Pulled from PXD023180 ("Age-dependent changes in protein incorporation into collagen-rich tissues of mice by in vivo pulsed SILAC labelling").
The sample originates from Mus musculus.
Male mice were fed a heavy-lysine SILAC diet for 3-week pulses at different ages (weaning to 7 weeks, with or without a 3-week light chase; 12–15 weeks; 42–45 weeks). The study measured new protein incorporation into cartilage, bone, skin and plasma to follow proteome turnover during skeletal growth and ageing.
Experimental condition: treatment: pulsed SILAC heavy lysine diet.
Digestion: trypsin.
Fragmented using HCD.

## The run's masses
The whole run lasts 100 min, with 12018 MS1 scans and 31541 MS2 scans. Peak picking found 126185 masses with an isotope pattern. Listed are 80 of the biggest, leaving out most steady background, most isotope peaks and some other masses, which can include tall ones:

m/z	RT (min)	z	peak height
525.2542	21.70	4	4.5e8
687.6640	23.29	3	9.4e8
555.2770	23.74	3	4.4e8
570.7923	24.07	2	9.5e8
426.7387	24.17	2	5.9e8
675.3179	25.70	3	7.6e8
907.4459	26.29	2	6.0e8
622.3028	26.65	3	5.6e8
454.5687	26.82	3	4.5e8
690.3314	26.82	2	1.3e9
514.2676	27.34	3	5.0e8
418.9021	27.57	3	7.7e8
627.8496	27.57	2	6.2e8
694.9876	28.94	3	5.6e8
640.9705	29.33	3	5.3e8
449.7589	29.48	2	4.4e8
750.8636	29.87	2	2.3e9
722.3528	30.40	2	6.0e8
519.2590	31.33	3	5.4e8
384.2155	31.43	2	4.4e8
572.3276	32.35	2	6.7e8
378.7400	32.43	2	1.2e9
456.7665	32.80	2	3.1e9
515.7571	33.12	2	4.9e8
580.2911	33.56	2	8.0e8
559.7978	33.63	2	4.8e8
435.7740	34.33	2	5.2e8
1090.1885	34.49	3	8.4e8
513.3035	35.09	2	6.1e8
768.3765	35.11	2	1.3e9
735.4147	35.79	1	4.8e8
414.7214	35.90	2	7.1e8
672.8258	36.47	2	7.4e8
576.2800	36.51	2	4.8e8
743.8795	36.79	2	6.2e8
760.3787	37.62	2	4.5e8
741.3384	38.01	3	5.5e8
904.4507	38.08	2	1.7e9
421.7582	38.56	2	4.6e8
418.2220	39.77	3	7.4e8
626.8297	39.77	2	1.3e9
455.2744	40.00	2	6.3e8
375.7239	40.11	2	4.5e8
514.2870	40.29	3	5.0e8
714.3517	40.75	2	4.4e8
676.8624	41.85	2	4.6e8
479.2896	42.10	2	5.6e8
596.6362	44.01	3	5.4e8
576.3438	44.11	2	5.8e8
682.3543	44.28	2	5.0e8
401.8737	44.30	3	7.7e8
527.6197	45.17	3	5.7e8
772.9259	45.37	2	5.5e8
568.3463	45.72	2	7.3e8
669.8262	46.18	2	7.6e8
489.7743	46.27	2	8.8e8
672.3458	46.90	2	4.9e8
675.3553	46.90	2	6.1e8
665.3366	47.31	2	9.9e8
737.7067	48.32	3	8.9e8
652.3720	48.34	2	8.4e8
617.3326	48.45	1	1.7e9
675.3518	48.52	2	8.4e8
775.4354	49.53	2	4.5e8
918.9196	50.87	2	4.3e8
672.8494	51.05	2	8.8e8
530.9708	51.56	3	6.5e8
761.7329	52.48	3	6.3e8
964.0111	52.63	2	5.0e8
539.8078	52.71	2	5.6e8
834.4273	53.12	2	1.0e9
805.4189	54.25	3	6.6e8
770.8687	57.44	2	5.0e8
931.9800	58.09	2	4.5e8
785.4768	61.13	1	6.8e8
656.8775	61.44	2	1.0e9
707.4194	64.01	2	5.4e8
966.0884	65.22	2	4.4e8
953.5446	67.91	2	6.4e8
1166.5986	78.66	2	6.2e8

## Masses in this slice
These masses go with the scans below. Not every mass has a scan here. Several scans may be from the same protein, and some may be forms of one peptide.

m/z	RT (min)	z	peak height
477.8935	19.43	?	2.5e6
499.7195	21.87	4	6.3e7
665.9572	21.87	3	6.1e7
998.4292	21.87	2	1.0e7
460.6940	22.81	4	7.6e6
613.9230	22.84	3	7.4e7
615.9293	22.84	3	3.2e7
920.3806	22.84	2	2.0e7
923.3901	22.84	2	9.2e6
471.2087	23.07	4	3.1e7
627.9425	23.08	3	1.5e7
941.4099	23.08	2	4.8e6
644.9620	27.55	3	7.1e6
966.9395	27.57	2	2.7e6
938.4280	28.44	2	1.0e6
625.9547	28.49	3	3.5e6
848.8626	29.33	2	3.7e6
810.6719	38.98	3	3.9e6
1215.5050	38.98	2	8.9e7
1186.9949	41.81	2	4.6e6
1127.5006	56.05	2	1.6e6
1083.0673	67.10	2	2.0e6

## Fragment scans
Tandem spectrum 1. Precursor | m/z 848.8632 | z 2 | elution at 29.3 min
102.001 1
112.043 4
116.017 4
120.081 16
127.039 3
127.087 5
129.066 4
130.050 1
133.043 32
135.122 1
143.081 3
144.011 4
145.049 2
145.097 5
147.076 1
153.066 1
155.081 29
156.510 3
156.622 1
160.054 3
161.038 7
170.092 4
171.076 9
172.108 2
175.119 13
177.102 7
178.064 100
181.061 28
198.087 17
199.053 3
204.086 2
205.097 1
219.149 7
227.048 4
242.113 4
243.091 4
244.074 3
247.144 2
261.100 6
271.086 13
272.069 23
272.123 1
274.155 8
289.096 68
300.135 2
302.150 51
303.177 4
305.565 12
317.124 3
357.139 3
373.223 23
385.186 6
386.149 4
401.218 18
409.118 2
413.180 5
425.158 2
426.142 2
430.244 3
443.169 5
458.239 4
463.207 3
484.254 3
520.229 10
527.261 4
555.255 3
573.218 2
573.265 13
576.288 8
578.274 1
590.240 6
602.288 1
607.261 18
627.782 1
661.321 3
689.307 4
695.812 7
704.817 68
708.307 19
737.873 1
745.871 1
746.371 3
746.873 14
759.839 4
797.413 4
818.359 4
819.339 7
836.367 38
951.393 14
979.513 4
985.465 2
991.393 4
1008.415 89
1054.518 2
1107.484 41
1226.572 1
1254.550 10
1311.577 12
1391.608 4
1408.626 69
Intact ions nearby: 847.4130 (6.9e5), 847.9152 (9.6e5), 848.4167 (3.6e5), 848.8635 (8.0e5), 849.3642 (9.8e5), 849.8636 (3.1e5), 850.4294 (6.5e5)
Match: C[Carbamidomethyl]QPGFVGDQTSGC[Carbamidomethyl]QR
Est. probability: 0.99
Protein: Cartilage oligomeric matrix protein (Comp, Q9R0G6)
Assigned peaks: {"120.081": "F immonium", "127.087": "internal-PG-CO", "133.043": "a1", "155.081": "internal-PG", "175.119": "y1", "177.102": "internal-GF-CO", "205.097": "internal-GF", "219.149": "internal-FV-CO", "247.144": "internal-FV", "261.100": "a2", "271.086": "b2-H2O", "272.069": "b2-NH3", "272.123": "internal-VGD", "289.096": "b2", "302.150": "internal-PGF", "303.177": "y2", "386.149": "b3", "401.218": "internal-PGFV", "425.158": "b4-H2O", "426.142": "b4-NH3", "443.169": "b4", "458.239": "internal-PGFVG", "463.207": "y3", "520.229": "y4", "573.265": "internal-PGFVGD", "590.240": "b5", "607.261": "y5", "627.782": "y11++", "661.321": "a6", "689.307": "b6", "695.812": "y13-H2O++", "704.817": "y13++", "708.307": "y6", "759.839": "y14-H2O++", "818.359": "y7-H2O", "819.339": "y7-NH3", "836.367": "y7", "951.393": "y8", "991.393": "y9-NH3", "1008.415": "y9", "1107.484": "y10", "1254.550": "y11", "1311.577": "y12", "1391.608": "y13-NH3", "1408.626": "y13"}

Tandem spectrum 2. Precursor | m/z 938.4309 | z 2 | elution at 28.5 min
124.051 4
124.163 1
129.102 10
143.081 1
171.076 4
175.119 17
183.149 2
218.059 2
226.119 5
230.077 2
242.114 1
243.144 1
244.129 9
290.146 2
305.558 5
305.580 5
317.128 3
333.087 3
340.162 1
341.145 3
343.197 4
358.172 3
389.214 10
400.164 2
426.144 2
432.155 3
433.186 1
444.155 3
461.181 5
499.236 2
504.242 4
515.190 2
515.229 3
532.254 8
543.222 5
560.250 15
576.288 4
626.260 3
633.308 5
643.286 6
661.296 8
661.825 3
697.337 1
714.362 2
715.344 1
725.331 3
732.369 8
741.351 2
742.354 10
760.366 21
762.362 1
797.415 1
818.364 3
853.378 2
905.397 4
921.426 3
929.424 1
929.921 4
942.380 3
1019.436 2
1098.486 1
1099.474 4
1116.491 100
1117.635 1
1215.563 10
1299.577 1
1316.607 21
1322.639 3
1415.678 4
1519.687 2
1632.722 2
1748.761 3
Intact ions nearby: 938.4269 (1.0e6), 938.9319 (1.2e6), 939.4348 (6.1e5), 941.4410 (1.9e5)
Match: KDNCVTVPNSGQEDVDR
Est. probability: 0.99
Protein: Cartilage oligomeric matrix protein (Comp, Q9R0G6)
Assigned peaks: {"175.119": "y1", "218.059": "internal-NC", "226.119": "b2-H2O", "230.077": "internal-DN", "244.129": "b2", "290.146": "y2", "317.128": "internal-NCV", "333.087": "internal-DNC", "340.162": "b3-H2O", "341.145": "b3-NH3", "358.172": "b3", "389.214": "y3", "432.155": "internal-DNCV", "433.186": "a4", "444.155": "b4-NH3", "461.181": "b4", "504.242": "y4", "532.254": "a5", "543.222": "b5-NH3", "560.250": "b5", "633.308": "a6", "643.286": "b6-H2O", "661.296": "b6", "732.369": "a7", "742.354": "b7-H2O", "760.366": "b7", "818.364": "y7", "905.397": "y8", "929.424": "precursor-H2O++", "929.921": "precursor-NH3++", "1019.436": "y9", "1098.486": "b11-NH3", "1099.474": "y10-NH3", "1116.491": "y10", "1215.563": "y11", "1299.577": "y12-NH3", "1316.607": "y12", "1415.678": "y13", "1632.722": "y15"}

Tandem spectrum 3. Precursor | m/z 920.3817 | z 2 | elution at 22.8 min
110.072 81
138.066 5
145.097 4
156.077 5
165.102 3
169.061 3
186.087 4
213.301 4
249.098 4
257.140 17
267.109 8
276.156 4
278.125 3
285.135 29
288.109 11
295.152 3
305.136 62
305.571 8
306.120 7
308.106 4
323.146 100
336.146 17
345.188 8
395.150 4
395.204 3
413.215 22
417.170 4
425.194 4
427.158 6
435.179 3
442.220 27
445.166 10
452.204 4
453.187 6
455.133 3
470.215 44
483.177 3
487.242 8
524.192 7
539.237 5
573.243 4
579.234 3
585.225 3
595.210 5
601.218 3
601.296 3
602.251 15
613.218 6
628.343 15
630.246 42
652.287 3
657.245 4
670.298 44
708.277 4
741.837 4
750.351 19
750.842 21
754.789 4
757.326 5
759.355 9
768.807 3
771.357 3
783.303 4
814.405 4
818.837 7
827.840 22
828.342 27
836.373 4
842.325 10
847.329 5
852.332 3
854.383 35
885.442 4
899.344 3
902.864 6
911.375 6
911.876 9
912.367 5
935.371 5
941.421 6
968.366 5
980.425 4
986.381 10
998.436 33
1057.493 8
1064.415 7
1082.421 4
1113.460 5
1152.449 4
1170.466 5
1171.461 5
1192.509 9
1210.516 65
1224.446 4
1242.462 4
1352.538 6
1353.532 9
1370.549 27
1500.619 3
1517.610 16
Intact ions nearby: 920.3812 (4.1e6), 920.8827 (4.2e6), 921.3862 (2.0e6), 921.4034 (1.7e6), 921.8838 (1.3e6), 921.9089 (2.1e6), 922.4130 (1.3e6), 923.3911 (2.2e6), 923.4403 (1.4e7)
Match: GQHFC[Carbamidomethyl]PDGSPSPC[Carbamidomethyl]HEK
Est. probability: 0.99
Protein: Cartilage oligomeric matrix protein (Comp, Q9R0G6)
Assigned peaks: {"110.072": "H immonium", "169.061": "b2-NH3", "186.087": "b2", "249.098": "internal-HE-H2O", "257.140": "internal-HF-CO", "267.109": "internal-HE", "276.156": "y2", "285.135": "internal-HF", "295.152": "a3", "305.136": "b3-H2O", "306.120": "b3-NH3", "308.106": "internal-FC[Carbamidomethyl]", "323.146": "b3", "395.150": "internal-PC[Carbamidomethyl]H", "395.204": "y3-H2O", "413.215": "y3", "442.220": "a4", "445.166": "internal-HFC[Carbamidomethyl]", "452.204": "b4-H2O", "453.187": "b4-NH3", "470.215": "b4", "524.192": "internal-PC[Carbamidomethyl]HE", "573.243": "y4", "579.234": "internal-PSPC[Carbamidomethyl]H", "602.251": "a5", "613.218": "b5-NH3", "630.246": "b5", "652.287": "y5-H2O", "670.298": "y5", "708.277": "internal-PSPC[Carbamidomethyl]HE", "757.326": "y6", "818.837": "y14-H2O++", "827.840": "y14++", "828.342": "y14++ 13C", "836.373": "y7-H2O", "842.325": "b7", "847.329": "b15++", "854.383": "y7", "899.344": "b8", "911.375": "precursor-H2O++", "911.876": "precursor-H2O++ 13C", "912.367": "precursor-H2O++ 13C2", "941.421": "y8", "968.366": "b9-H2O", "980.425": "y9-H2O", "986.381": "b9", "998.436": "y9", "1113.460": "y10", "1152.449": "b11-H2O", "1170.466": "b11", "1171.461": "b11 13C", "1192.509": "y11-H2O", "1210.516": "y11", "1352.538": "y12-H2O", "1353.532": "y12-NH3", "1370.549": "y12", "1517.610": "y13"}

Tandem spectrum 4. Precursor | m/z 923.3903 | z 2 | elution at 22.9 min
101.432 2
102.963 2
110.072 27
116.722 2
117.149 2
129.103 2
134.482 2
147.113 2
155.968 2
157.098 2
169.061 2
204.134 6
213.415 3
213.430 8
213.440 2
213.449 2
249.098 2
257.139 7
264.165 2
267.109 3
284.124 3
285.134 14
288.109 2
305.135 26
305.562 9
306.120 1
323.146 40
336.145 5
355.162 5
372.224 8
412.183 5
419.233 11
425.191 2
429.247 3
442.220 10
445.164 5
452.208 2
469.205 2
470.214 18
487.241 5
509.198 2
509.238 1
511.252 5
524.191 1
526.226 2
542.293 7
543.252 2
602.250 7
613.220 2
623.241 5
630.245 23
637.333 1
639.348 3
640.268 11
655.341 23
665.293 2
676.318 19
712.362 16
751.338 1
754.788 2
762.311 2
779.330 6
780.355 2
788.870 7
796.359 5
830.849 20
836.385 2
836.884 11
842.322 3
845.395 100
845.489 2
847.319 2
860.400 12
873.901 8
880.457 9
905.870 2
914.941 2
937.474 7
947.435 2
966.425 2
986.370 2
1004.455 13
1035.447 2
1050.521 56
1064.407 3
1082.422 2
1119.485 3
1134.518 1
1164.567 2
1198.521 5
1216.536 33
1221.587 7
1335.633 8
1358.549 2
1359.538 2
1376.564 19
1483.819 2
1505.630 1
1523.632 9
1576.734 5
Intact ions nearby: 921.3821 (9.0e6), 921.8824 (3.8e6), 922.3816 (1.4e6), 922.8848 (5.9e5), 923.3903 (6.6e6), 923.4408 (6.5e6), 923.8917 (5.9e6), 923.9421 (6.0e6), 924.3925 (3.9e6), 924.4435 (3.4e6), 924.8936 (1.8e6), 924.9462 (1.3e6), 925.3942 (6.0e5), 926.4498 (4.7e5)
Against scan 3, this peptide measures about 6.02 Da heavier. Shared peaks include scan 3's b3, b4, b5, b7, b9 and b15++. Moved by the same mass: that scan's y3 to 419.233, y5 to 676.318, y7 to 860.400, y8 to 947.435, y9 to 1004.455.
Match: GQHFC[Carbamidomethyl]PDGSPSPC[Carbamidomethyl]HEK[Label:13C(6)]
Est. probability: 0.99
Protein: Cartilage oligomeric matrix protein (Comp, Q9R0G6)
Assigned peaks: {"110.072": "H immonium", "169.061": "b2-NH3", "264.165": "y2-H2O", "305.135": "b3-H2O", "306.120": "b3-NH3", "323.146": "b3", "419.233": "y3", "442.220": "a4", "445.164": "internal-HFC[Carbamidomethyl]", "452.208": "b4-H2O", "470.214": "b4", "524.191": "internal-PC[Carbamidomethyl]HE", "602.250": "a5", "613.220": "b5-NH3", "630.245": "b5", "676.318": "y5", "830.849": "y14++", "842.322": "b7", "847.319": "b15++", "860.400": "y7", "947.435": "y8", "986.370": "b9", "1004.455": "y9", "1119.485": "y10", "1198.521": "y11-H2O", "1216.536": "y11", "1358.549": "y12-H2O", "1359.538": "y12-NH3", "1376.564": "y12", "1505.630": "y13-H2O", "1523.632": "y13"}

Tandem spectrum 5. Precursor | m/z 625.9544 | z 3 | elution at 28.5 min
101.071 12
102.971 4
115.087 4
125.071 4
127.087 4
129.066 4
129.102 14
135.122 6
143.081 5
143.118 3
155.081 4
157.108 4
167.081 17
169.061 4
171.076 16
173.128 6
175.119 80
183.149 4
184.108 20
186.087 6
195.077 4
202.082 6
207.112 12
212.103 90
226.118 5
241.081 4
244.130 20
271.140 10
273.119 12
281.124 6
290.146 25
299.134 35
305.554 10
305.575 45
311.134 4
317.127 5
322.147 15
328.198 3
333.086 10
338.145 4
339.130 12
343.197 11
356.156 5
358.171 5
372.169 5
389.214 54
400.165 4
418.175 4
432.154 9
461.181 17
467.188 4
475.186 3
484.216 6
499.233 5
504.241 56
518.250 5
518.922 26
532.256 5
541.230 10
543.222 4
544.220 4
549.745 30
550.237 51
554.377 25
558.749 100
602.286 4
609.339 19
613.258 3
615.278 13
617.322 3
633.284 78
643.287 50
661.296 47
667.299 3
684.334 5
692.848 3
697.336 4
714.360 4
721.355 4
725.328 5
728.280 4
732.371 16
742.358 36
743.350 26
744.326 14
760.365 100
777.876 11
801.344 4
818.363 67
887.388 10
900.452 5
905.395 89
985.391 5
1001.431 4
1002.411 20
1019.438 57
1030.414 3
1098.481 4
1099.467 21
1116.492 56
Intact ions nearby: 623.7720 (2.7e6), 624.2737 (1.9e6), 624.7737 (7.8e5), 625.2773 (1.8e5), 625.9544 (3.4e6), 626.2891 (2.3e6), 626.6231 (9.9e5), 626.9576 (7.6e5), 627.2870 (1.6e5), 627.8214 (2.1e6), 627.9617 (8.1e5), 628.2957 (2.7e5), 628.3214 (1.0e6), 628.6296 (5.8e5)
Same neutral mass as scan 2, in a different charge state and at about the same time. Recurring here: that scan's y1, y2, y3, y4, y7, y8, y9 and y10.
Match: KDNCVTVPNSGQEDVDR
Est. probability: 0.99
Protein: Cartilage oligomeric matrix protein (Comp, Q9R0G6)
Assigned peaks: {"101.071": "Q immonium", "157.108": "y1-H2O", "171.076": "b3-NH3++", "175.119": "y1", "184.108": "internal-PN-CO", "186.087": "internal-GQ", "202.082": "internal-NS", "212.103": "internal-PN", "226.118": "b2-H2O", "244.130": "b2", "273.119": "y2-NH3", "281.124": "internal-PNS-H2O", "290.146": "y2", "299.134": "internal-PNS", "317.127": "internal-NCV", "322.147": "b6-H2O++", "333.086": "internal-DNC", "356.156": "internal-PNSG", "358.171": "b3", "372.169": "b7-NH3++", "389.214": "y3", "418.175": "internal-NCVT", "432.154": "internal-DNCV", "461.181": "b4", "484.216": "internal-PNSGQ", "504.241": "y4", "543.222": "b5-NH3", "549.745": "b11-NH3++", "550.237": "y10-NH3++", "558.749": "y10++", "613.258": "internal-PNSGQE", "615.278": "y5-H2O", "633.284": "y5", "643.287": "b6-H2O", "661.296": "b6", "732.371": "a7", "742.358": "b7-H2O", "743.350": "b7-H2O 13C", "744.326": "b14++", "760.365": "b7", "801.344": "y7-NH3", "818.363": "y7", "887.388": "y8-H2O", "905.395": "y8", "1001.431": "y9-H2O", "1002.411": "y9-NH3", "1019.438": "y9", "1098.481": "b11-NH3", "1099.467": "y10-NH3", "1116.492": "y10"}

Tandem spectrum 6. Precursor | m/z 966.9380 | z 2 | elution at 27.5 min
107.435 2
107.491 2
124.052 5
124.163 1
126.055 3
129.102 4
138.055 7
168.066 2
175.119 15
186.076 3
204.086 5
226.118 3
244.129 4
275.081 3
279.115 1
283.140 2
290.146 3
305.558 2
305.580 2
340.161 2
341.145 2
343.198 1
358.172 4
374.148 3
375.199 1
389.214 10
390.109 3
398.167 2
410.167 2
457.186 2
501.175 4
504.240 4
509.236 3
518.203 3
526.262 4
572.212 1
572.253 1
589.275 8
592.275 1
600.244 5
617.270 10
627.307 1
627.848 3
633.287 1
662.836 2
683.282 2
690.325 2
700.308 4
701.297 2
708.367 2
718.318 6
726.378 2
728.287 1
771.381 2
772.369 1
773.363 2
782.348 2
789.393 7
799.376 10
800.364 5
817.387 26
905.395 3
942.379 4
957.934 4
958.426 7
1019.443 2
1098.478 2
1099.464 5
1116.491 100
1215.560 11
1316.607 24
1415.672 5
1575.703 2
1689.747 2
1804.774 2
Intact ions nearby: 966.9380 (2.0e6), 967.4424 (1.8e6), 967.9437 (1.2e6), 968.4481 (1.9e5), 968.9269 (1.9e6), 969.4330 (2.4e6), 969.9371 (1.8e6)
Compared with scan 2, the neutral mass is about 57.01 Da heavier. The peaks in common include scan 2's y3, y4, y8, y9, y10, y11, y12 and y13. Shifted by that mass: scan 2's b4 to 518.203, b5 to 617.270, b6 to 718.318, b7 to 817.387, y15 to 1689.747.
Match: KDNC[Carbamidomethyl]VTVPNSGQEDVDR
Est. probability: 0.99
Protein: Cartilage oligomeric matrix protein (Comp, Q9R0G6)
Assigned peaks: {"175.119": "y1", "226.118": "b2-H2O", "244.129": "b2", "275.081": "internal-NC[Carbamidomethyl]", "290.146": "y2", "340.161": "b3-H2O", "341.145": "b3-NH3", "358.172": "b3", "374.148": "internal-NC[Carbamidomethyl]V", "389.214": "y3", "390.109": "internal-DNC[Carbamidomethyl]", "501.175": "b4-NH3", "504.240": "y4", "518.203": "b4", "589.275": "a5", "600.244": "b5-NH3", "617.270": "b5", "633.287": "y5", "690.325": "a6", "700.308": "b6-H2O", "701.297": "b6-NH3", "718.318": "b6", "789.393": "a7", "799.376": "b7-H2O", "800.364": "b7-NH3", "817.387": "b7", "905.395": "y8", "957.934": "precursor-H2O++", "958.426": "precursor-NH3++", "1019.443": "y9", "1098.478": "b10-NH3", "1099.464": "y10-NH3", "1116.491": "y10", "1215.560": "y11", "1316.607": "y12", "1415.672": "y13", "1575.703": "y14", "1689.747": "y15", "1804.774": "y16"}

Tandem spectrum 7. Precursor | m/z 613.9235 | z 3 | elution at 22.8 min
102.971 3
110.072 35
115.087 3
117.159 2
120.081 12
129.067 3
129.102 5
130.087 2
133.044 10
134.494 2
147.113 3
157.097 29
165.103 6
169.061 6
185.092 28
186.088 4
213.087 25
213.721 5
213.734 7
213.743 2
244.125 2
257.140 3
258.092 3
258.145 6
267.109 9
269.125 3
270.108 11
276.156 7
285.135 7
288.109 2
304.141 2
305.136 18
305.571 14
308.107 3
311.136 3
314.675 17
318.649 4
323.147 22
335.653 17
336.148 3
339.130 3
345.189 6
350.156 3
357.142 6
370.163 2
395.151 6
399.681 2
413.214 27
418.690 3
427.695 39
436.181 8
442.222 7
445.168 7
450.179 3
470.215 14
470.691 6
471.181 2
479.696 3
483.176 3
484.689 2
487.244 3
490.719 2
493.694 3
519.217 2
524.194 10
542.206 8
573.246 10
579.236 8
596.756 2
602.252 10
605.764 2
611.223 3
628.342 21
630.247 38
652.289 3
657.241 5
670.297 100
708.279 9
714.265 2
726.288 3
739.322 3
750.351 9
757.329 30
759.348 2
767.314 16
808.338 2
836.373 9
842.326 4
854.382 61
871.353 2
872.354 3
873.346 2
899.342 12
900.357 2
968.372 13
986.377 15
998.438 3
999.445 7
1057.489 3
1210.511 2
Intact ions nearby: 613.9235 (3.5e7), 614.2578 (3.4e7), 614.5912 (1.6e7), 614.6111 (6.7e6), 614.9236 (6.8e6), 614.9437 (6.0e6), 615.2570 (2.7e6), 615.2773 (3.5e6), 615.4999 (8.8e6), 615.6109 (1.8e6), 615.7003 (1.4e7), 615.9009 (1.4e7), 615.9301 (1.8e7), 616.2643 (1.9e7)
The same neutral mass as scan 3, at another charge and at about the same time. Shared peaks include that scan's y2, y3, y4, y5, y6, y7, y9 and y11.
Match: GQHFC[Carbamidomethyl]PDGSPSPC[Carbamidomethyl]HEK
Est. probability: 0.99
Protein: Cartilage oligomeric matrix protein (Comp, Q9R0G6)
Assigned peaks: {"110.072": "H immonium", "120.081": "F immonium", "129.102": "y1-H2O", "130.087": "y1-NH3", "133.044": "C(cam) immonium", "147.113": "y1", "157.097": "internal-SP-CO", "169.061": "b2-NH3", "185.092": "internal-SP", "186.088": "b2", "213.087": "internal-PD", "257.140": "internal-HF-CO", "258.092": "internal-C[Carbamidomethyl]P", "258.145": "y2-H2O", "267.109": "internal-HE", "270.108": "internal-PDG", "276.156": "y2", "285.135": "internal-HF", "305.136": "b3-H2O", "308.107": "internal-FC[Carbamidomethyl]", "323.147": "b3", "335.653": "y5++", "357.142": "internal-PDGS", "370.163": "y6-H2O++", "395.151": "internal-PC[Carbamidomethyl]H", "413.214": "y3", "418.690": "y7-H2O++", "427.695": "y7++", "442.222": "a4", "445.168": "internal-HFC[Carbamidomethyl]", "450.179": "b8++", "470.215": "b4", "484.689": "b9-H2O++", "490.719": "y9-H2O++", "493.694": "b9++", "524.194": "internal-PC[Carbamidomethyl]HE", "573.246": "y4", "579.236": "internal-PSPC[Carbamidomethyl]H", "596.756": "y11-H2O++", "602.252": "a5", "605.764": "y11++", "630.247": "b5", "652.289": "y5-H2O", "670.297": "y5", "708.279": "internal-PSPC[Carbamidomethyl]HE", "739.322": "y6-H2O", "757.329": "y6", "836.373": "y7-H2O", "842.326": "b7", "854.382": "y7", "871.353": "a8", "899.342": "b8", "900.357": "b8 13C", "968.372": "b9-H2O", "986.377": "b9", "998.438": "y9", "1210.511": "y11"}

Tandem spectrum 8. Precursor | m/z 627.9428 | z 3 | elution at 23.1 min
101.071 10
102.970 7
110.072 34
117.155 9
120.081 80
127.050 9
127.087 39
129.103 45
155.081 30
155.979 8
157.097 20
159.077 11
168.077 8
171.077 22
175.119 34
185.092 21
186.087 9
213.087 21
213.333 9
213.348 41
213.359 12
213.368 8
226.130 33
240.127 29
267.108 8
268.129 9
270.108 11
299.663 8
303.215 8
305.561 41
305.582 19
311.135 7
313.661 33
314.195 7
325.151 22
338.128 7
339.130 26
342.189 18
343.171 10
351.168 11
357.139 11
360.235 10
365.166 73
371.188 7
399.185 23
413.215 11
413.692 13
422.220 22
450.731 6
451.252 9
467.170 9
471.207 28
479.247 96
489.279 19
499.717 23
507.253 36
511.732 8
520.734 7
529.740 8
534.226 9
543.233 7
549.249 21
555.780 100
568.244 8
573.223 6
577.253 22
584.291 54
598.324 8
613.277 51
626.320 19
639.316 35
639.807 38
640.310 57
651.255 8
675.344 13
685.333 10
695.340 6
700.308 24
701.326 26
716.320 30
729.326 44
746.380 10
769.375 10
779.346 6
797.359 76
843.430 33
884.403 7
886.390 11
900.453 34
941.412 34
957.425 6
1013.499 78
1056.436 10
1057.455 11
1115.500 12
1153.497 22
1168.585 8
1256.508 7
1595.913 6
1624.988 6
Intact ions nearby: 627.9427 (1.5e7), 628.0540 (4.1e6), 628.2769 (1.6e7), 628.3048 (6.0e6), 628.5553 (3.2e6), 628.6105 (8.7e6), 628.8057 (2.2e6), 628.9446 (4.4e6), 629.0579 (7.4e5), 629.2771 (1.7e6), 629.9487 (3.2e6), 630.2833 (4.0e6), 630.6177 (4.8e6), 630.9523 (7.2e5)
Relative to scan 7, the neutral mass is about 42.06 Da heavier. The peaks in common include that scan's y3. Moved by the same mass, divided by the ion's charge: scan 7's b8 to 941.412, b8++ to 471.207.
Match: RGQHFCPDGSPSPCHEK
Est. probability: 0.99
Protein: Cartilage oligomeric matrix protein (Comp, Q9R0G6)
Assigned peaks: {"101.071": "Q immonium", "110.072": "H immonium", "120.081": "F immonium", "129.103": "y1-H2O", "240.127": "b4++", "270.108": "internal-PDG", "313.661": "b5++", "314.195": "a3", "338.128": "internal-PCH", "342.189": "b3", "357.139": "internal-PDGS", "365.166": "b6++", "399.185": "y7++", "413.215": "y3", "413.692": "b7++", "451.252": "a4", "467.170": "internal-PCHE", "471.207": "b8++", "479.247": "b4", "499.717": "b9++", "534.226": "b10-H2O++", "543.233": "b10++", "568.244": "y11-H2O++", "577.253": "y11++", "598.324": "a5", "613.277": "y5", "626.320": "b5", "651.255": "internal-PSPCHE", "700.308": "y6", "701.326": "a6", "729.326": "b6", "779.346": "y7-H2O", "797.359": "y7", "884.403": "y8", "941.412": "b8", "1056.436": "y10", "1057.455": "y10 13C", "1153.497": "y11", "1256.508": "y12"}

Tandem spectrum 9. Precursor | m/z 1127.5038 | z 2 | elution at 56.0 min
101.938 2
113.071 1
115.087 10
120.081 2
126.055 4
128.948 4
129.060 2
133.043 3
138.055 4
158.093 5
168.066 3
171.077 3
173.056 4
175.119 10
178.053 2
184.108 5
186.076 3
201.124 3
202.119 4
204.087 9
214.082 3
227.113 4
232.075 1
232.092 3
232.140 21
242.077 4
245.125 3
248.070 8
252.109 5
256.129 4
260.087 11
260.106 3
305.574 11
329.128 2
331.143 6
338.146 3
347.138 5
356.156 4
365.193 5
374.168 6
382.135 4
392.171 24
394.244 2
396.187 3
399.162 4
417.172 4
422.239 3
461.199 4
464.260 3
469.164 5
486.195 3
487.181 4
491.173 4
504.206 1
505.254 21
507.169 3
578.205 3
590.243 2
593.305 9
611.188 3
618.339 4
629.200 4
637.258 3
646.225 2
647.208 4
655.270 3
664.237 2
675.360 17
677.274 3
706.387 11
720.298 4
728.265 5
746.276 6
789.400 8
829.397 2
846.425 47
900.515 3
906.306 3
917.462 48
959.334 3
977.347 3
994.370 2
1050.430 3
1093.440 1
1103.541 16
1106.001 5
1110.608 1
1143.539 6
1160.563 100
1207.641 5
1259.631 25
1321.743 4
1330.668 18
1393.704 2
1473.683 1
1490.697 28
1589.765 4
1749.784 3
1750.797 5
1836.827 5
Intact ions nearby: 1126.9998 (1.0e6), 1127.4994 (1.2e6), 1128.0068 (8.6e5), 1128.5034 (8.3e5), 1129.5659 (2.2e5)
Match: DGSRSC[Carbamidomethyl]VC[Carbamidomethyl]AVGWAGNGLLC[Carbamidomethyl]GR isolated at M+2
Est. probability: 0.90
Protein: Cartilage oligomeric matrix protein (Comp, Q9R0G6)
Assigned peaks: {"133.043": "C(cam) immonium", "158.093": "y1-NH3", "173.056": "b2", "175.119": "y1", "232.075": "internal-C[Carbamidomethyl]A", "232.092": "a3", "232.140": "y2", "242.077": "b3-H2O", "248.070": "internal-SC[Carbamidomethyl]", "260.087": "b3", "260.106": "internal-C[Carbamidomethyl]V", "329.128": "internal-SC[Carbamidomethyl]V-H2O", "331.143": "internal-VC[Carbamidomethyl]A", "347.138": "internal-SC[Carbamidomethyl]V", "392.171": "y3", "399.162": "b4-NH3", "486.195": "b5-NH3", "491.173": "internal-C[Carbamidomethyl]VC[Carbamidomethyl]A", "505.254": "y4", "507.169": "internal-SC[Carbamidomethyl]VC[Carbamidomethyl]", "618.339": "y5", "646.225": "b6-NH3", "675.360": "y6", "789.400": "y7", "829.397": "y8-NH3", "846.425": "y8", "917.462": "y9", "1103.541": "y10", "1143.539": "y11-NH3", "1160.563": "y11", "1259.631": "y12", "1330.668": "y13", "1473.683": "y14-NH3", "1490.697": "y14", "1589.765": "y15", "1749.784": "y16", "1750.797": "y16 13C", "1836.827": "y17"}

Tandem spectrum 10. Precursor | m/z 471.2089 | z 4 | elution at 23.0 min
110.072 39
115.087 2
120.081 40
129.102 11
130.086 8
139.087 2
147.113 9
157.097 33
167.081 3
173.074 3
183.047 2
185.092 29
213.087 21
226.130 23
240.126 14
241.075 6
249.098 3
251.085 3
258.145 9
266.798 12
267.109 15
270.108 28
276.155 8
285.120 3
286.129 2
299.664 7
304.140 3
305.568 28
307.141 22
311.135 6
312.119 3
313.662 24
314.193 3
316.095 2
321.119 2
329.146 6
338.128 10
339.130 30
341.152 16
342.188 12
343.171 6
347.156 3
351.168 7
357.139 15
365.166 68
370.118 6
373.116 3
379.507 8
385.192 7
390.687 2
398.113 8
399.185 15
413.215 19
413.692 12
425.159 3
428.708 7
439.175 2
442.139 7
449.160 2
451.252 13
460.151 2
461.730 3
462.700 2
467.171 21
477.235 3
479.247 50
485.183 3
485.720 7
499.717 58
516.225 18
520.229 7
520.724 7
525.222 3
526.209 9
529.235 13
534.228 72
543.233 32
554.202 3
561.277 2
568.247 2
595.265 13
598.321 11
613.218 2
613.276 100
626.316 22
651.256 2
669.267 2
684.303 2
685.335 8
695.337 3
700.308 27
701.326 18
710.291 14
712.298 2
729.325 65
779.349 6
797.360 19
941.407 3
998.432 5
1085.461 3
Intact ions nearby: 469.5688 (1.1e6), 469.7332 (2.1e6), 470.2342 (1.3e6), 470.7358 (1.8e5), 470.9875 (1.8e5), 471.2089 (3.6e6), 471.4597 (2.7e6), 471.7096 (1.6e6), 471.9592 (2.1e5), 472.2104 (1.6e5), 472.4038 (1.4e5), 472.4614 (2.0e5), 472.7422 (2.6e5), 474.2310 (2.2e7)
Same neutral mass as scan 8, in a different charge state and at about the same time. Recurring here: scan 8's b8, b9++, b10++, y3, y5, y6, y7 and y7++.
Match: RGQHFCPDGSPSPCHEK
Est. probability: 0.99
Protein: Cartilage oligomeric matrix protein (Comp, Q9R0G6)
Assigned peaks: {"110.072": "H immonium", "120.081": "F immonium", "129.102": "y1-H2O", "130.086": "y1-NH3", "147.113": "y1", "157.097": "internal-SP-CO", "167.081": "internal-SP-H2O", "185.092": "internal-SP", "213.087": "internal-PD", "240.126": "b4++", "241.075": "internal-CH", "249.098": "internal-HE-H2O", "251.085": "internal-FC", "258.145": "y2-H2O", "267.109": "internal-HE", "270.108": "internal-PDG", "276.155": "y2", "307.141": "y5++", "313.662": "b5++", "314.193": "a3", "316.095": "internal-CPD", "329.146": "internal-GSPS", "338.128": "internal-PCH", "342.188": "b3", "357.139": "internal-PDGS", "365.166": "b6++", "370.118": "internal-CHE", "373.116": "internal-CPDG", "399.185": "y7++", "413.215": "y3", "413.692": "b7++", "425.159": "internal-SPCH", "451.252": "a4", "467.171": "internal-PCHE", "479.247": "b4", "499.717": "b9++", "516.225": "y4", "534.228": "b10-H2O++", "543.233": "b10++", "568.247": "y11-H2O++", "595.265": "y5-H2O", "598.321": "a5", "613.276": "y5", "626.316": "b5", "651.256": "internal-PSPCHE", "700.308": "y6", "701.326": "a6", "712.298": "b6-NH3", "729.325": "b6", "779.349": "y7-H2O", "797.360": "y7", "941.407": "b8", "998.432": "b9", "1085.461": "b10"}

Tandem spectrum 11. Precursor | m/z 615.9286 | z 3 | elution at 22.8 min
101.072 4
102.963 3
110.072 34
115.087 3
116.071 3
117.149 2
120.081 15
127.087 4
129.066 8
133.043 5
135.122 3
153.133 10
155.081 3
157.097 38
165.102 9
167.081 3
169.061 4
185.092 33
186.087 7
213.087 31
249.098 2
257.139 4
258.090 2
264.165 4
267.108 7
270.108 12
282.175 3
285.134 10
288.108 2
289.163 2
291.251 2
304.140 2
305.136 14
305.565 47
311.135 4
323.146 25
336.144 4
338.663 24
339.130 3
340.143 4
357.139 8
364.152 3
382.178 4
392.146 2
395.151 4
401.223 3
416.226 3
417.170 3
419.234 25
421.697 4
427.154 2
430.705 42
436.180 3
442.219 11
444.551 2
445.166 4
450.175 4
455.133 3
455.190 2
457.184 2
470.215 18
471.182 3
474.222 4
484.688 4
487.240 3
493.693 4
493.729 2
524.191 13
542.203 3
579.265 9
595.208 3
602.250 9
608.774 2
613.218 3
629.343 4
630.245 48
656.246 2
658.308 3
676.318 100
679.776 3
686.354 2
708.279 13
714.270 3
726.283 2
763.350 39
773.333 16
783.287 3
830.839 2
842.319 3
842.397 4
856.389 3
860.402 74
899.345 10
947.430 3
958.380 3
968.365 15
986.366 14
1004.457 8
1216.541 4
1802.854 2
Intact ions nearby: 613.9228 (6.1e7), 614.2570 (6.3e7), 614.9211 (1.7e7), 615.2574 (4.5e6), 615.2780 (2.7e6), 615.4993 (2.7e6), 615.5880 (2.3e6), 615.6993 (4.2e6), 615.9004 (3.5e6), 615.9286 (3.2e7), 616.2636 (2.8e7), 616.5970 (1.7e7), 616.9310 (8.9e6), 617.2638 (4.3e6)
Same neutral mass as scan 4, at another charge and at about the same time. Shared peaks include scan 4's b5, b7, y3, y5, y7, y8, y9 and y11.
Match: GQHFC[Carbamidomethyl]PDGSPSPC[Carbamidomethyl]HEK[Label:13C(6)]
Est. probability: 0.99
Protein: Cartilage oligomeric matrix protein (Comp, Q9R0G6)
Assigned peaks: {"101.072": "Q immonium", "110.072": "H immonium", "120.081": "F immonium", "133.043": "C(cam) immonium", "135.122": "y1-H2O", "153.133": "y1", "157.097": "internal-SP-CO", "167.081": "internal-SP-H2O", "169.061": "b2-NH3", "185.092": "internal-SP", "186.087": "b2", "213.087": "internal-PD", "249.098": "internal-HE-H2O", "257.139": "internal-HF-CO", "258.090": "internal-C[Carbamidomethyl]P", "264.165": "y2-H2O", "267.108": "internal-HE", "270.108": "internal-PDG", "282.175": "y2", "285.134": "internal-HF", "305.136": "b3-H2O", "323.146": "b3", "338.663": "y5++", "357.139": "internal-PDGS", "364.152": "b6++", "382.178": "y6++", "395.151": "internal-PC[Carbamidomethyl]H", "401.223": "y3-H2O", "419.234": "y3", "421.697": "y7-H2O++", "430.705": "y7++", "442.219": "a4", "445.166": "internal-HFC[Carbamidomethyl]", "450.175": "b8++", "470.215": "b4", "474.222": "y8++", "484.688": "b9-H2O++", "493.693": "b9++", "493.729": "y9-H2O++", "524.191": "internal-PC[Carbamidomethyl]HE", "579.265": "y4", "602.250": "a5", "608.774": "y11++", "613.218": "b5-NH3", "630.245": "b5", "658.308": "y5-H2O", "676.318": "y5", "679.776": "y12-H2O++", "708.279": "internal-PSPC[Carbamidomethyl]HE", "714.270": "b13++", "763.350": "y6", "842.319": "b7", "842.397": "y7-H2O", "860.402": "y7", "899.345": "b8", "947.430": "y8", "968.365": "b9-H2O", "1004.457": "y9", "1216.541": "y11"}

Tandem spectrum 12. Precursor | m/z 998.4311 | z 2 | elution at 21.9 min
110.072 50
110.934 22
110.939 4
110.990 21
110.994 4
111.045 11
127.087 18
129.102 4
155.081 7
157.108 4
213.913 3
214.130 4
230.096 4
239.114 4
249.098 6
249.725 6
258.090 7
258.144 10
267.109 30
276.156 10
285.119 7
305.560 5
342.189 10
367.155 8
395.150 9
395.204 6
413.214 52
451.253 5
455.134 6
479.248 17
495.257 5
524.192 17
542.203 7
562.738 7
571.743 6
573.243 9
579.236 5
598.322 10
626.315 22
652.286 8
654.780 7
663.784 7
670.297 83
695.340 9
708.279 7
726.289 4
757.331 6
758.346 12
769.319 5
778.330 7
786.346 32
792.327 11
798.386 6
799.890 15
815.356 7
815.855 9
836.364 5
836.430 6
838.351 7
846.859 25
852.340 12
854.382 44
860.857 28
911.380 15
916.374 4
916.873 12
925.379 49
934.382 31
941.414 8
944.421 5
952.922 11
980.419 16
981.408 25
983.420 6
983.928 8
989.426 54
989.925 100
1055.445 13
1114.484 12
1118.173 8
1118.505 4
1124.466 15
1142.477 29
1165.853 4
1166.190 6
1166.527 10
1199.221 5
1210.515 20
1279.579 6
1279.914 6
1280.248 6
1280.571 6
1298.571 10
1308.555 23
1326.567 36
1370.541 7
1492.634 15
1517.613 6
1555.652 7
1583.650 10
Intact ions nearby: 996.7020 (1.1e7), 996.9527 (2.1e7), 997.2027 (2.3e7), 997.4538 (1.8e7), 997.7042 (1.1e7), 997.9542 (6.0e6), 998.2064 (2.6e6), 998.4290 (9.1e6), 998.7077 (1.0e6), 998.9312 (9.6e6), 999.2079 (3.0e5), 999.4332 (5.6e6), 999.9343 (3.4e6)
Against scan 8, this peptide measures about 114.04 Da heavier. The peaks in common include that scan's b3, b4, b5 and y3. Shifted by that mass: scan 8's b8 to 1055.445 (b9 here), y12 to 1370.541.
Match: RGQHFC[Carbamidomethyl]PDGSPSPC[Carbamidomethyl]HEK
Est. probability: 0.99
Protein: Cartilage oligomeric matrix protein (Comp, Q9R0G6)
Assigned peaks: {"110.072": "H immonium", "129.102": "y1-H2O", "214.130": "b2", "230.096": "internal-C[Carbamidomethyl]P-CO", "239.114": "internal-HE-CO", "249.098": "internal-HE-H2O", "258.090": "internal-C[Carbamidomethyl]P", "258.144": "y2-H2O", "267.109": "internal-HE", "276.156": "y2", "342.189": "b3", "395.150": "internal-PC[Carbamidomethyl]H", "395.204": "y3-H2O", "413.214": "y3", "451.253": "a4", "479.248": "b4", "524.192": "internal-PC[Carbamidomethyl]HE", "562.738": "b10-H2O++", "571.743": "b10++", "573.243": "y4", "579.236": "internal-PSPC[Carbamidomethyl]H", "598.322": "a5", "626.315": "b5", "652.286": "y5-H2O", "654.780": "b12-H2O++", "663.784": "b12++", "670.297": "y5", "708.279": "internal-PSPC[Carbamidomethyl]HE", "757.331": "y6", "758.346": "a6", "769.319": "b6-NH3", "786.346": "b6", "792.327": "b14++", "836.364": "y7-H2O", "852.340": "b15-NH3++", "854.382": "y7", "860.857": "b15++", "911.380": "y16-H2O++", "916.374": "b16-H2O++", "916.873": "b16-NH3++", "925.379": "b16++", "941.414": "y8", "980.419": "b8-H2O", "981.408": "b8-NH3", "989.426": "precursor-H2O++", "989.925": "precursor-NH3++", "1055.445": "b9", "1114.484": "a10", "1124.466": "b10-H2O", "1142.477": "b10", "1210.515": "y11", "1298.571": "a12", "1308.555": "b12-H2O", "1326.567": "b12", "1370.541": "y12", "1517.613": "y13", "1555.652": "a14", "1583.650": "b14"}

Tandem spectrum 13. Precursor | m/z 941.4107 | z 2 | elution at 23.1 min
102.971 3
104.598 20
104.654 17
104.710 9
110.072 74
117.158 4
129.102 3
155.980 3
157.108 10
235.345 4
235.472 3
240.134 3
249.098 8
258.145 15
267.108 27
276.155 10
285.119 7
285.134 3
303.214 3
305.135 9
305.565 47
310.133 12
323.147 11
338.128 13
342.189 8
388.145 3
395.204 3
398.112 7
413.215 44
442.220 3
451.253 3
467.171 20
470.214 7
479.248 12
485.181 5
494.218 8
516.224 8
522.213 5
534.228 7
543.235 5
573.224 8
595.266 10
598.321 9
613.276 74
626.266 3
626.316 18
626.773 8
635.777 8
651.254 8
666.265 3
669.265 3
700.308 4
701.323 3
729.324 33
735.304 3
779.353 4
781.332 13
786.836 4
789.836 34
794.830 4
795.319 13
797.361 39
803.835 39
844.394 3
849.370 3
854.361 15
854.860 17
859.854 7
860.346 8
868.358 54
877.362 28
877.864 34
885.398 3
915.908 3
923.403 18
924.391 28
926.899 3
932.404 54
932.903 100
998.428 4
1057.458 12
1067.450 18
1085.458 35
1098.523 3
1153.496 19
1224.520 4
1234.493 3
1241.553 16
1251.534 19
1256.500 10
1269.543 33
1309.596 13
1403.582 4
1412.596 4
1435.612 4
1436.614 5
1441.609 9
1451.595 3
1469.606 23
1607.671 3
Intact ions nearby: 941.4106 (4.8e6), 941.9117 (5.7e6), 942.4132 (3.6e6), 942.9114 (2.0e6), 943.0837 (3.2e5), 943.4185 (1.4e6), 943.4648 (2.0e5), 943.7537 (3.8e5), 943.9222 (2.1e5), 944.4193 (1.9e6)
Same neutral mass as scan 8, in a different charge state and at about the same time. Shared peaks include scan 8's b6, b10++, y3, y5, y6, y7, y11 and y12.
Match: RGQHFCPDGSPSPCHEK
Est. probability: 0.99
Protein: Cartilage oligomeric matrix protein (Comp, Q9R0G6)
Assigned peaks: {"110.072": "H immonium", "129.102": "y1-H2O", "249.098": "internal-HE-H2O", "258.145": "y2-H2O", "267.108": "internal-HE", "276.155": "y2", "285.134": "internal-HF", "323.147": "internal-GQH", "338.128": "internal-PCH", "342.189": "b3", "388.145": "internal-HFC", "395.204": "y3-H2O", "413.215": "y3", "451.253": "a4", "467.171": "internal-PCHE", "470.214": "internal-GQHF", "479.248": "b4", "516.224": "y4", "522.213": "internal-PSPCH", "534.228": "b10-H2O++", "543.235": "b10++", "595.266": "y5-H2O", "598.321": "a5", "613.276": "y5", "626.266": "b12-H2O++", "626.316": "b5", "651.254": "internal-PSPCHE", "700.308": "y6", "701.323": "a6", "729.324": "b6", "735.304": "b14++", "779.353": "y7-H2O", "794.830": "b15-H2O++", "795.319": "b15-NH3++", "797.361": "y7", "803.835": "b15++", "854.361": "y16-H2O++", "854.860": "y16-H2O++ 13C", "868.358": "b16++", "923.403": "b8-H2O", "932.404": "precursor-H2O++", "932.903": "precursor-NH3++", "998.428": "b9", "1057.458": "a10", "1067.450": "b10-H2O", "1085.458": "b10", "1153.496": "y11", "1241.553": "a12", "1251.534": "b12-H2O", "1256.500": "y12", "1269.543": "b12", "1403.582": "y13", "1441.609": "a14", "1451.595": "b14-H2O", "1469.606": "b14"}

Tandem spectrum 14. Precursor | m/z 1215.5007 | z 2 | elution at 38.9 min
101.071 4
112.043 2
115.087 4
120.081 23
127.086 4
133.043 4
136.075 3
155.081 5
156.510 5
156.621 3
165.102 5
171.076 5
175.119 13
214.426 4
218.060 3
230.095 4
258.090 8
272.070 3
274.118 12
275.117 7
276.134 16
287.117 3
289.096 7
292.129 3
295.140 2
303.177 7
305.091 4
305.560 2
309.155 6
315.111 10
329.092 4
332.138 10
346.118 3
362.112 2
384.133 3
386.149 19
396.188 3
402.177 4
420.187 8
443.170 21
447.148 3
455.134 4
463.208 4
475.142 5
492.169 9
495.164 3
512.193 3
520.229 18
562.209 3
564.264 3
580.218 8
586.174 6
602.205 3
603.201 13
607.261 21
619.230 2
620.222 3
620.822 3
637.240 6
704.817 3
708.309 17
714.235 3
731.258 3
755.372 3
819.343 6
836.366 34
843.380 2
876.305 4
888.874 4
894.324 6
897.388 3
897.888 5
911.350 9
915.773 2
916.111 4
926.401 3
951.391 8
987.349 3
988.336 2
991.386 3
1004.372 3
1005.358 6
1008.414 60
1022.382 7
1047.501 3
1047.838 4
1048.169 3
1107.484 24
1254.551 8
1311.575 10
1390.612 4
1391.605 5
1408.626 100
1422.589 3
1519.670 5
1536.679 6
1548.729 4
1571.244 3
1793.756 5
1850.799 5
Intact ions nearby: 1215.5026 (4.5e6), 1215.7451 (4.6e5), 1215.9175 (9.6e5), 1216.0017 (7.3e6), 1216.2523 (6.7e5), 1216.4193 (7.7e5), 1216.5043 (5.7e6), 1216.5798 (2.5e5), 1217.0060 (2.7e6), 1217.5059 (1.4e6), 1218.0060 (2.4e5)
Compared with scan 1, the neutral mass is about 733.27 Da heavier. The peaks in common include scan 1's y7, y8, y9, y10, y11, y12, y13 and y13++. Moved by the same mass: scan 1's b2 to 1022.382 (b9 here), b6 to 1422.589 (b13 here).
Match: GSFQC[Carbamidomethyl]GPC[Carbamidomethyl]QPGFVGDQTSGC[Carbamidomethyl]QR
Est. probability: 0.99
Protein: Cartilage oligomeric matrix protein (Comp, Q9R0G6)
Assigned peaks: {"101.071": "Q immonium", "120.081": "F immonium", "127.086": "internal-GP-CO", "133.043": "C(cam) immonium", "155.081": "internal-GP", "175.119": "y1", "218.060": "internal-C[Carbamidomethyl]G", "230.095": "internal-PC[Carbamidomethyl]-CO", "258.090": "internal-PC[Carbamidomethyl]", "274.118": "b3-H2O", "276.134": "internal-FQ", "289.096": "internal-QC[Carbamidomethyl]", "292.129": "b3", "303.177": "y2", "305.091": "internal-SGC[Carbamidomethyl]", "315.111": "internal-C[Carbamidomethyl]GP", "346.118": "internal-QC[Carbamidomethyl]G", "386.149": "internal-PC[Carbamidomethyl]Q", "402.177": "b4-H2O", "420.187": "b4", "443.170": "internal-QC[Carbamidomethyl]GP", "463.208": "y3", "475.142": "internal-C[Carbamidomethyl]GPC[Carbamidomethyl]", "520.229": "y4", "562.209": "b5-H2O", "580.218": "b5", "607.261": "y5", "619.230": "b6-H2O", "637.240": "b6", "704.817": "y13++", "708.309": "y6", "819.343": "y7-NH3", "836.366": "y7", "876.305": "b8-H2O", "888.874": "y16-NH3++", "894.324": "b8", "897.388": "y16++", "897.888": "y16++ 13C", "951.391": "y8", "991.386": "y9-NH3", "1004.372": "b9-H2O", "1005.358": "b9-NH3", "1008.414": "y9", "1022.382": "b9", "1107.484": "y10", "1254.551": "y11", "1311.575": "y12", "1390.612": "y13-H2O", "1391.605": "y13-NH3", "1408.626": "y13", "1422.589": "b13", "1519.670": "y14-NH3", "1536.679": "y14", "1793.756": "y16", "1850.799": "y17"}

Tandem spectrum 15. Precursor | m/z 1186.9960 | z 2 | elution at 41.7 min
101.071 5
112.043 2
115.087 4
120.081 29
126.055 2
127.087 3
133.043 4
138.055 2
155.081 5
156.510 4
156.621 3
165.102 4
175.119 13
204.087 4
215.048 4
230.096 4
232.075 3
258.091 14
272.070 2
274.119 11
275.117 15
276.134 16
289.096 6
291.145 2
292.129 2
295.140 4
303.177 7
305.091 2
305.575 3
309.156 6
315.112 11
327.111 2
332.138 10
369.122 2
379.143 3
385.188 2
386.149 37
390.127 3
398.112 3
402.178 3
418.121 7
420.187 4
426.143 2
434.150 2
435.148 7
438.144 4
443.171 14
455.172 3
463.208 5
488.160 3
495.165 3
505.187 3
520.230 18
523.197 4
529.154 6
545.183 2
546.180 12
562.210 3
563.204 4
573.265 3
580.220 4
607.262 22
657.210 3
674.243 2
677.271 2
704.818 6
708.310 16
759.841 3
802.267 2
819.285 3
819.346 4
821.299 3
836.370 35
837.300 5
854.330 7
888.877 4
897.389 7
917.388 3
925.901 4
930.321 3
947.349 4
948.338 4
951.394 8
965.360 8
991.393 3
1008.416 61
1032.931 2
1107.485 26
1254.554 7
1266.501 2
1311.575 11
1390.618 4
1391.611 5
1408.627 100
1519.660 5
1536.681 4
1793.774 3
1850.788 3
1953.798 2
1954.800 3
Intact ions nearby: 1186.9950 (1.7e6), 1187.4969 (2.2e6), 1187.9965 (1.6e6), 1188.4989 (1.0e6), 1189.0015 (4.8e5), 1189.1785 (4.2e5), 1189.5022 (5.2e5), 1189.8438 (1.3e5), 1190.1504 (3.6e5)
Compared with scan 14, the neutral mass is about 57.01 Da lighter. Recurring here: scan 14's y11, y12, y13, y13++, y14, y16, y16++ and y17. Shifted by that mass: scan 14's b5 to 523.197 (b4 here), b6 to 580.220 (b5 here), b8 to 837.300 (b7 here), b9 to 965.360 (b8 here).
Match: SFQC[Carbamidomethyl]GPC[Carbamidomethyl]QPGFVGDQTSGC[Carbamidomethyl]QR
Est. probability: 0.99
Protein: Cartilage oligomeric matrix protein (Comp, Q9R0G6)
Assigned peaks: {"101.071": "Q immonium", "120.081": "F immonium", "127.087": "internal-GP-CO", "133.043": "C(cam) immonium", "155.081": "internal-GP", "175.119": "y1", "230.096": "internal-PC[Carbamidomethyl]-CO", "258.091": "internal-PC[Carbamidomethyl]", "276.134": "internal-FQ", "289.096": "internal-QC[Carbamidomethyl]", "303.177": "y2", "305.091": "internal-SGC[Carbamidomethyl]", "315.112": "internal-C[Carbamidomethyl]GP", "386.149": "internal-PC[Carbamidomethyl]Q", "443.171": "internal-QC[Carbamidomethyl]GP", "463.208": "y3", "505.187": "b4-H2O", "520.230": "y4", "523.197": "b4", "562.210": "b5-H2O", "573.265": "internal-PGFVGD", "580.220": "b5", "607.262": "y5", "677.271": "b6", "704.818": "y13++", "708.310": "y6", "759.841": "y14-H2O++", "819.285": "b7-H2O", "819.346": "y7-NH3", "836.370": "y7", "837.300": "b7", "888.877": "y16-NH3++", "897.389": "y16++", "917.388": "y17-NH3++", "925.901": "y17++", "947.349": "b8-H2O", "948.338": "b8-NH3", "951.394": "y8", "965.360": "b8", "991.393": "y9-NH3", "1008.416": "y9", "1107.485": "y10", "1254.554": "y11", "1266.501": "b11", "1311.575": "y12", "1390.618": "y13-H2O", "1391.611": "y13-NH3", "1408.627": "y13", "1536.681": "y14", "1793.774": "y16", "1850.788": "y17"}

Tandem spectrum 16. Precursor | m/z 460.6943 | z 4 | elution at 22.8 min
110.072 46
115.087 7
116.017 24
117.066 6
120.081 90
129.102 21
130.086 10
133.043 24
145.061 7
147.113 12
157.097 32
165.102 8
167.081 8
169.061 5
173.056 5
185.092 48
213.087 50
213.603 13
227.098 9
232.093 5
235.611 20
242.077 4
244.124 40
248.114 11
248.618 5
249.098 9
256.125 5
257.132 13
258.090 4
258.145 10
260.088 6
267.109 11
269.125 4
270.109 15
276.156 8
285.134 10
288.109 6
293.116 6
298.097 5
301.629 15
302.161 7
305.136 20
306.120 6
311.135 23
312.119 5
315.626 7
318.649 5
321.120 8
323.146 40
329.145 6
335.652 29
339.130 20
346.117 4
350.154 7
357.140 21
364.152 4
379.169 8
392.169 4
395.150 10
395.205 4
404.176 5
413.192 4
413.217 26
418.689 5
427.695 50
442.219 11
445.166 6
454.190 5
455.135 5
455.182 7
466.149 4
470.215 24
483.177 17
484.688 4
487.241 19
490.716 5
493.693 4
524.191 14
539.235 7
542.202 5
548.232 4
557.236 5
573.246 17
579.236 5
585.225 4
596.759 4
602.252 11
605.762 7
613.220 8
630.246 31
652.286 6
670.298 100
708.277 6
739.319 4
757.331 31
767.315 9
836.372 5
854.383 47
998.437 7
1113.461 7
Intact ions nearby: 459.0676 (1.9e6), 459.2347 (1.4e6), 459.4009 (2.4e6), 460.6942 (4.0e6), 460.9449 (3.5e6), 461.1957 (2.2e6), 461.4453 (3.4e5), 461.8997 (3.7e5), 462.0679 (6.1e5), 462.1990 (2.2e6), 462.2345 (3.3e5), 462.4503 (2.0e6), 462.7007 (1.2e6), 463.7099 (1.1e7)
Same neutral mass as scan 7, at another charge and at about the same time. Shared peaks include that scan's y4, y5, y5++, y6, y7, y7++, y9 and y11++.
Match: GQHFC[Carbamidomethyl]PDGSPSPC[Carbamidomethyl]HEK
Est. probability: 0.99
Protein: Cartilage oligomeric matrix protein (Comp, Q9R0G6)
Assigned peaks: {"110.072": "H immonium", "117.066": "internal-GS-CO", "120.081": "F immonium", "129.102": "y1-H2O", "130.086": "y1-NH3", "133.043": "C(cam) immonium", "145.061": "internal-GS", "147.113": "y1", "157.097": "internal-SP-CO", "167.081": "internal-SP-H2O", "169.061": "b2-NH3", "173.056": "internal-DG", "185.092": "internal-SP", "213.087": "internal-PD", "227.098": "b4-NH3++", "235.611": "b4++", "242.077": "internal-DGS-H2O", "249.098": "internal-HE-H2O", "258.090": "internal-C[Carbamidomethyl]P", "258.145": "y2-H2O", "260.088": "internal-DGS", "267.109": "internal-HE", "270.109": "internal-PDG", "276.156": "y2", "285.134": "internal-HF", "298.097": "internal-C[Carbamidomethyl]H", "305.136": "b3-H2O", "306.120": "b3-NH3", "315.626": "b5++", "323.146": "b3", "329.145": "internal-GSPS", "335.652": "y5++", "357.140": "internal-PDGS", "364.152": "b6++", "379.169": "y6++", "395.150": "internal-PC[Carbamidomethyl]H", "395.205": "y3-H2O", "404.176": "y11+++", "413.192": "internal-QHF", "413.217": "y3", "418.689": "y7-H2O++", "427.695": "y7++", "442.219": "a4", "445.166": "internal-HFC[Carbamidomethyl]", "454.190": "internal-PDGSP", "470.215": "b4", "484.688": "b9-H2O++", "490.716": "y9-H2O++", "493.693": "b9++", "524.191": "internal-PC[Carbamidomethyl]HE", "548.232": "y10-H2O++", "557.236": "y10++", "573.246": "y4", "579.236": "internal-PSPC[Carbamidomethyl]H", "596.759": "y11-H2O++", "602.252": "a5", "605.762": "y11++", "613.220": "b5-NH3", "630.246": "b5", "652.286": "y5-H2O", "670.298": "y5", "708.277": "internal-PSPC[Carbamidomethyl]HE", "739.319": "y6-H2O", "757.331": "y6", "836.372": "y7-H2O", "854.383": "y7", "998.437": "y9", "1113.461": "y10"}

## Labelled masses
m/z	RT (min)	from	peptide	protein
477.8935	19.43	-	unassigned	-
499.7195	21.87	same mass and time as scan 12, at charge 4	RGQHFC[Carbamidomethyl]PDGSPSPC[Carbamidomethyl]HEK	Comp
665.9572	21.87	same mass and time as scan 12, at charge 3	RGQHFC[Carbamidomethyl]PDGSPSPC[Carbamidomethyl]HEK	Comp
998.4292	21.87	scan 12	RGQHFC[Carbamidomethyl]PDGSPSPC[Carbamidomethyl]HEK	Comp
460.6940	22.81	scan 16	GQHFC[Carbamidomethyl]PDGSPSPC[Carbamidomethyl]HEK	Comp
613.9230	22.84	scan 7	GQHFC[Carbamidomethyl]PDGSPSPC[Carbamidomethyl]HEK	Comp
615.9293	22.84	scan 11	GQHFC[Carbamidomethyl]PDGSPSPC[Carbamidomethyl]HEK[Label:13C(6)]	Comp
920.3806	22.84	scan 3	GQHFC[Carbamidomethyl]PDGSPSPC[Carbamidomethyl]HEK	Comp
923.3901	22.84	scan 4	GQHFC[Carbamidomethyl]PDGSPSPC[Carbamidomethyl]HEK[Label:13C(6)]	Comp
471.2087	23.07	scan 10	RGQHFCPDGSPSPCHEK	Comp
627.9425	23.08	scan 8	RGQHFCPDGSPSPCHEK	Comp
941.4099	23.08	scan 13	RGQHFCPDGSPSPCHEK	Comp
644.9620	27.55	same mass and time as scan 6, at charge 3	KDNC[Carbamidomethyl]VTVPNSGQEDVDR	Comp
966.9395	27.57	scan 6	KDNC[Carbamidomethyl]VTVPNSGQEDVDR	Comp
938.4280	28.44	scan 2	KDNCVTVPNSGQEDVDR	Comp
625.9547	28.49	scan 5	KDNCVTVPNSGQEDVDR	Comp
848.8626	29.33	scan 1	C[Carbamidomethyl]QPGFVGDQTSGC[Carbamidomethyl]QR	Comp
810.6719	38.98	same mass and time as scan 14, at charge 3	GSFQC[Carbamidomethyl]GPC[Carbamidomethyl]QPGFVGDQTSGC[Carbamidomethyl]QR	Comp
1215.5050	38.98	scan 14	GSFQC[Carbamidomethyl]GPC[Carbamidomethyl]QPGFVGDQTSGC[Carbamidomethyl]QR	Comp
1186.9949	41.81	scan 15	SFQC[Carbamidomethyl]GPC[Carbamidomethyl]QPGFVGDQTSGC[Carbamidomethyl]QR	Comp
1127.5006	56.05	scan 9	DGSRSC[Carbamidomethyl]VC[Carbamidomethyl]AVGWAGNGLLC[Carbamidomethyl]GR isolated at M+2	Comp
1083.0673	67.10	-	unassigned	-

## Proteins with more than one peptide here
- Scans 1, 2, 3, 4, 5, 6, 7, 8, 9, 10, 11, 12, 13, 14, 15 and 16: 7 peptides of Cartilage oligomeric matrix protein (Comp, Q9R0G6). These scans cover residues 200-238, 246-266 and 287-303 of its 755 residues.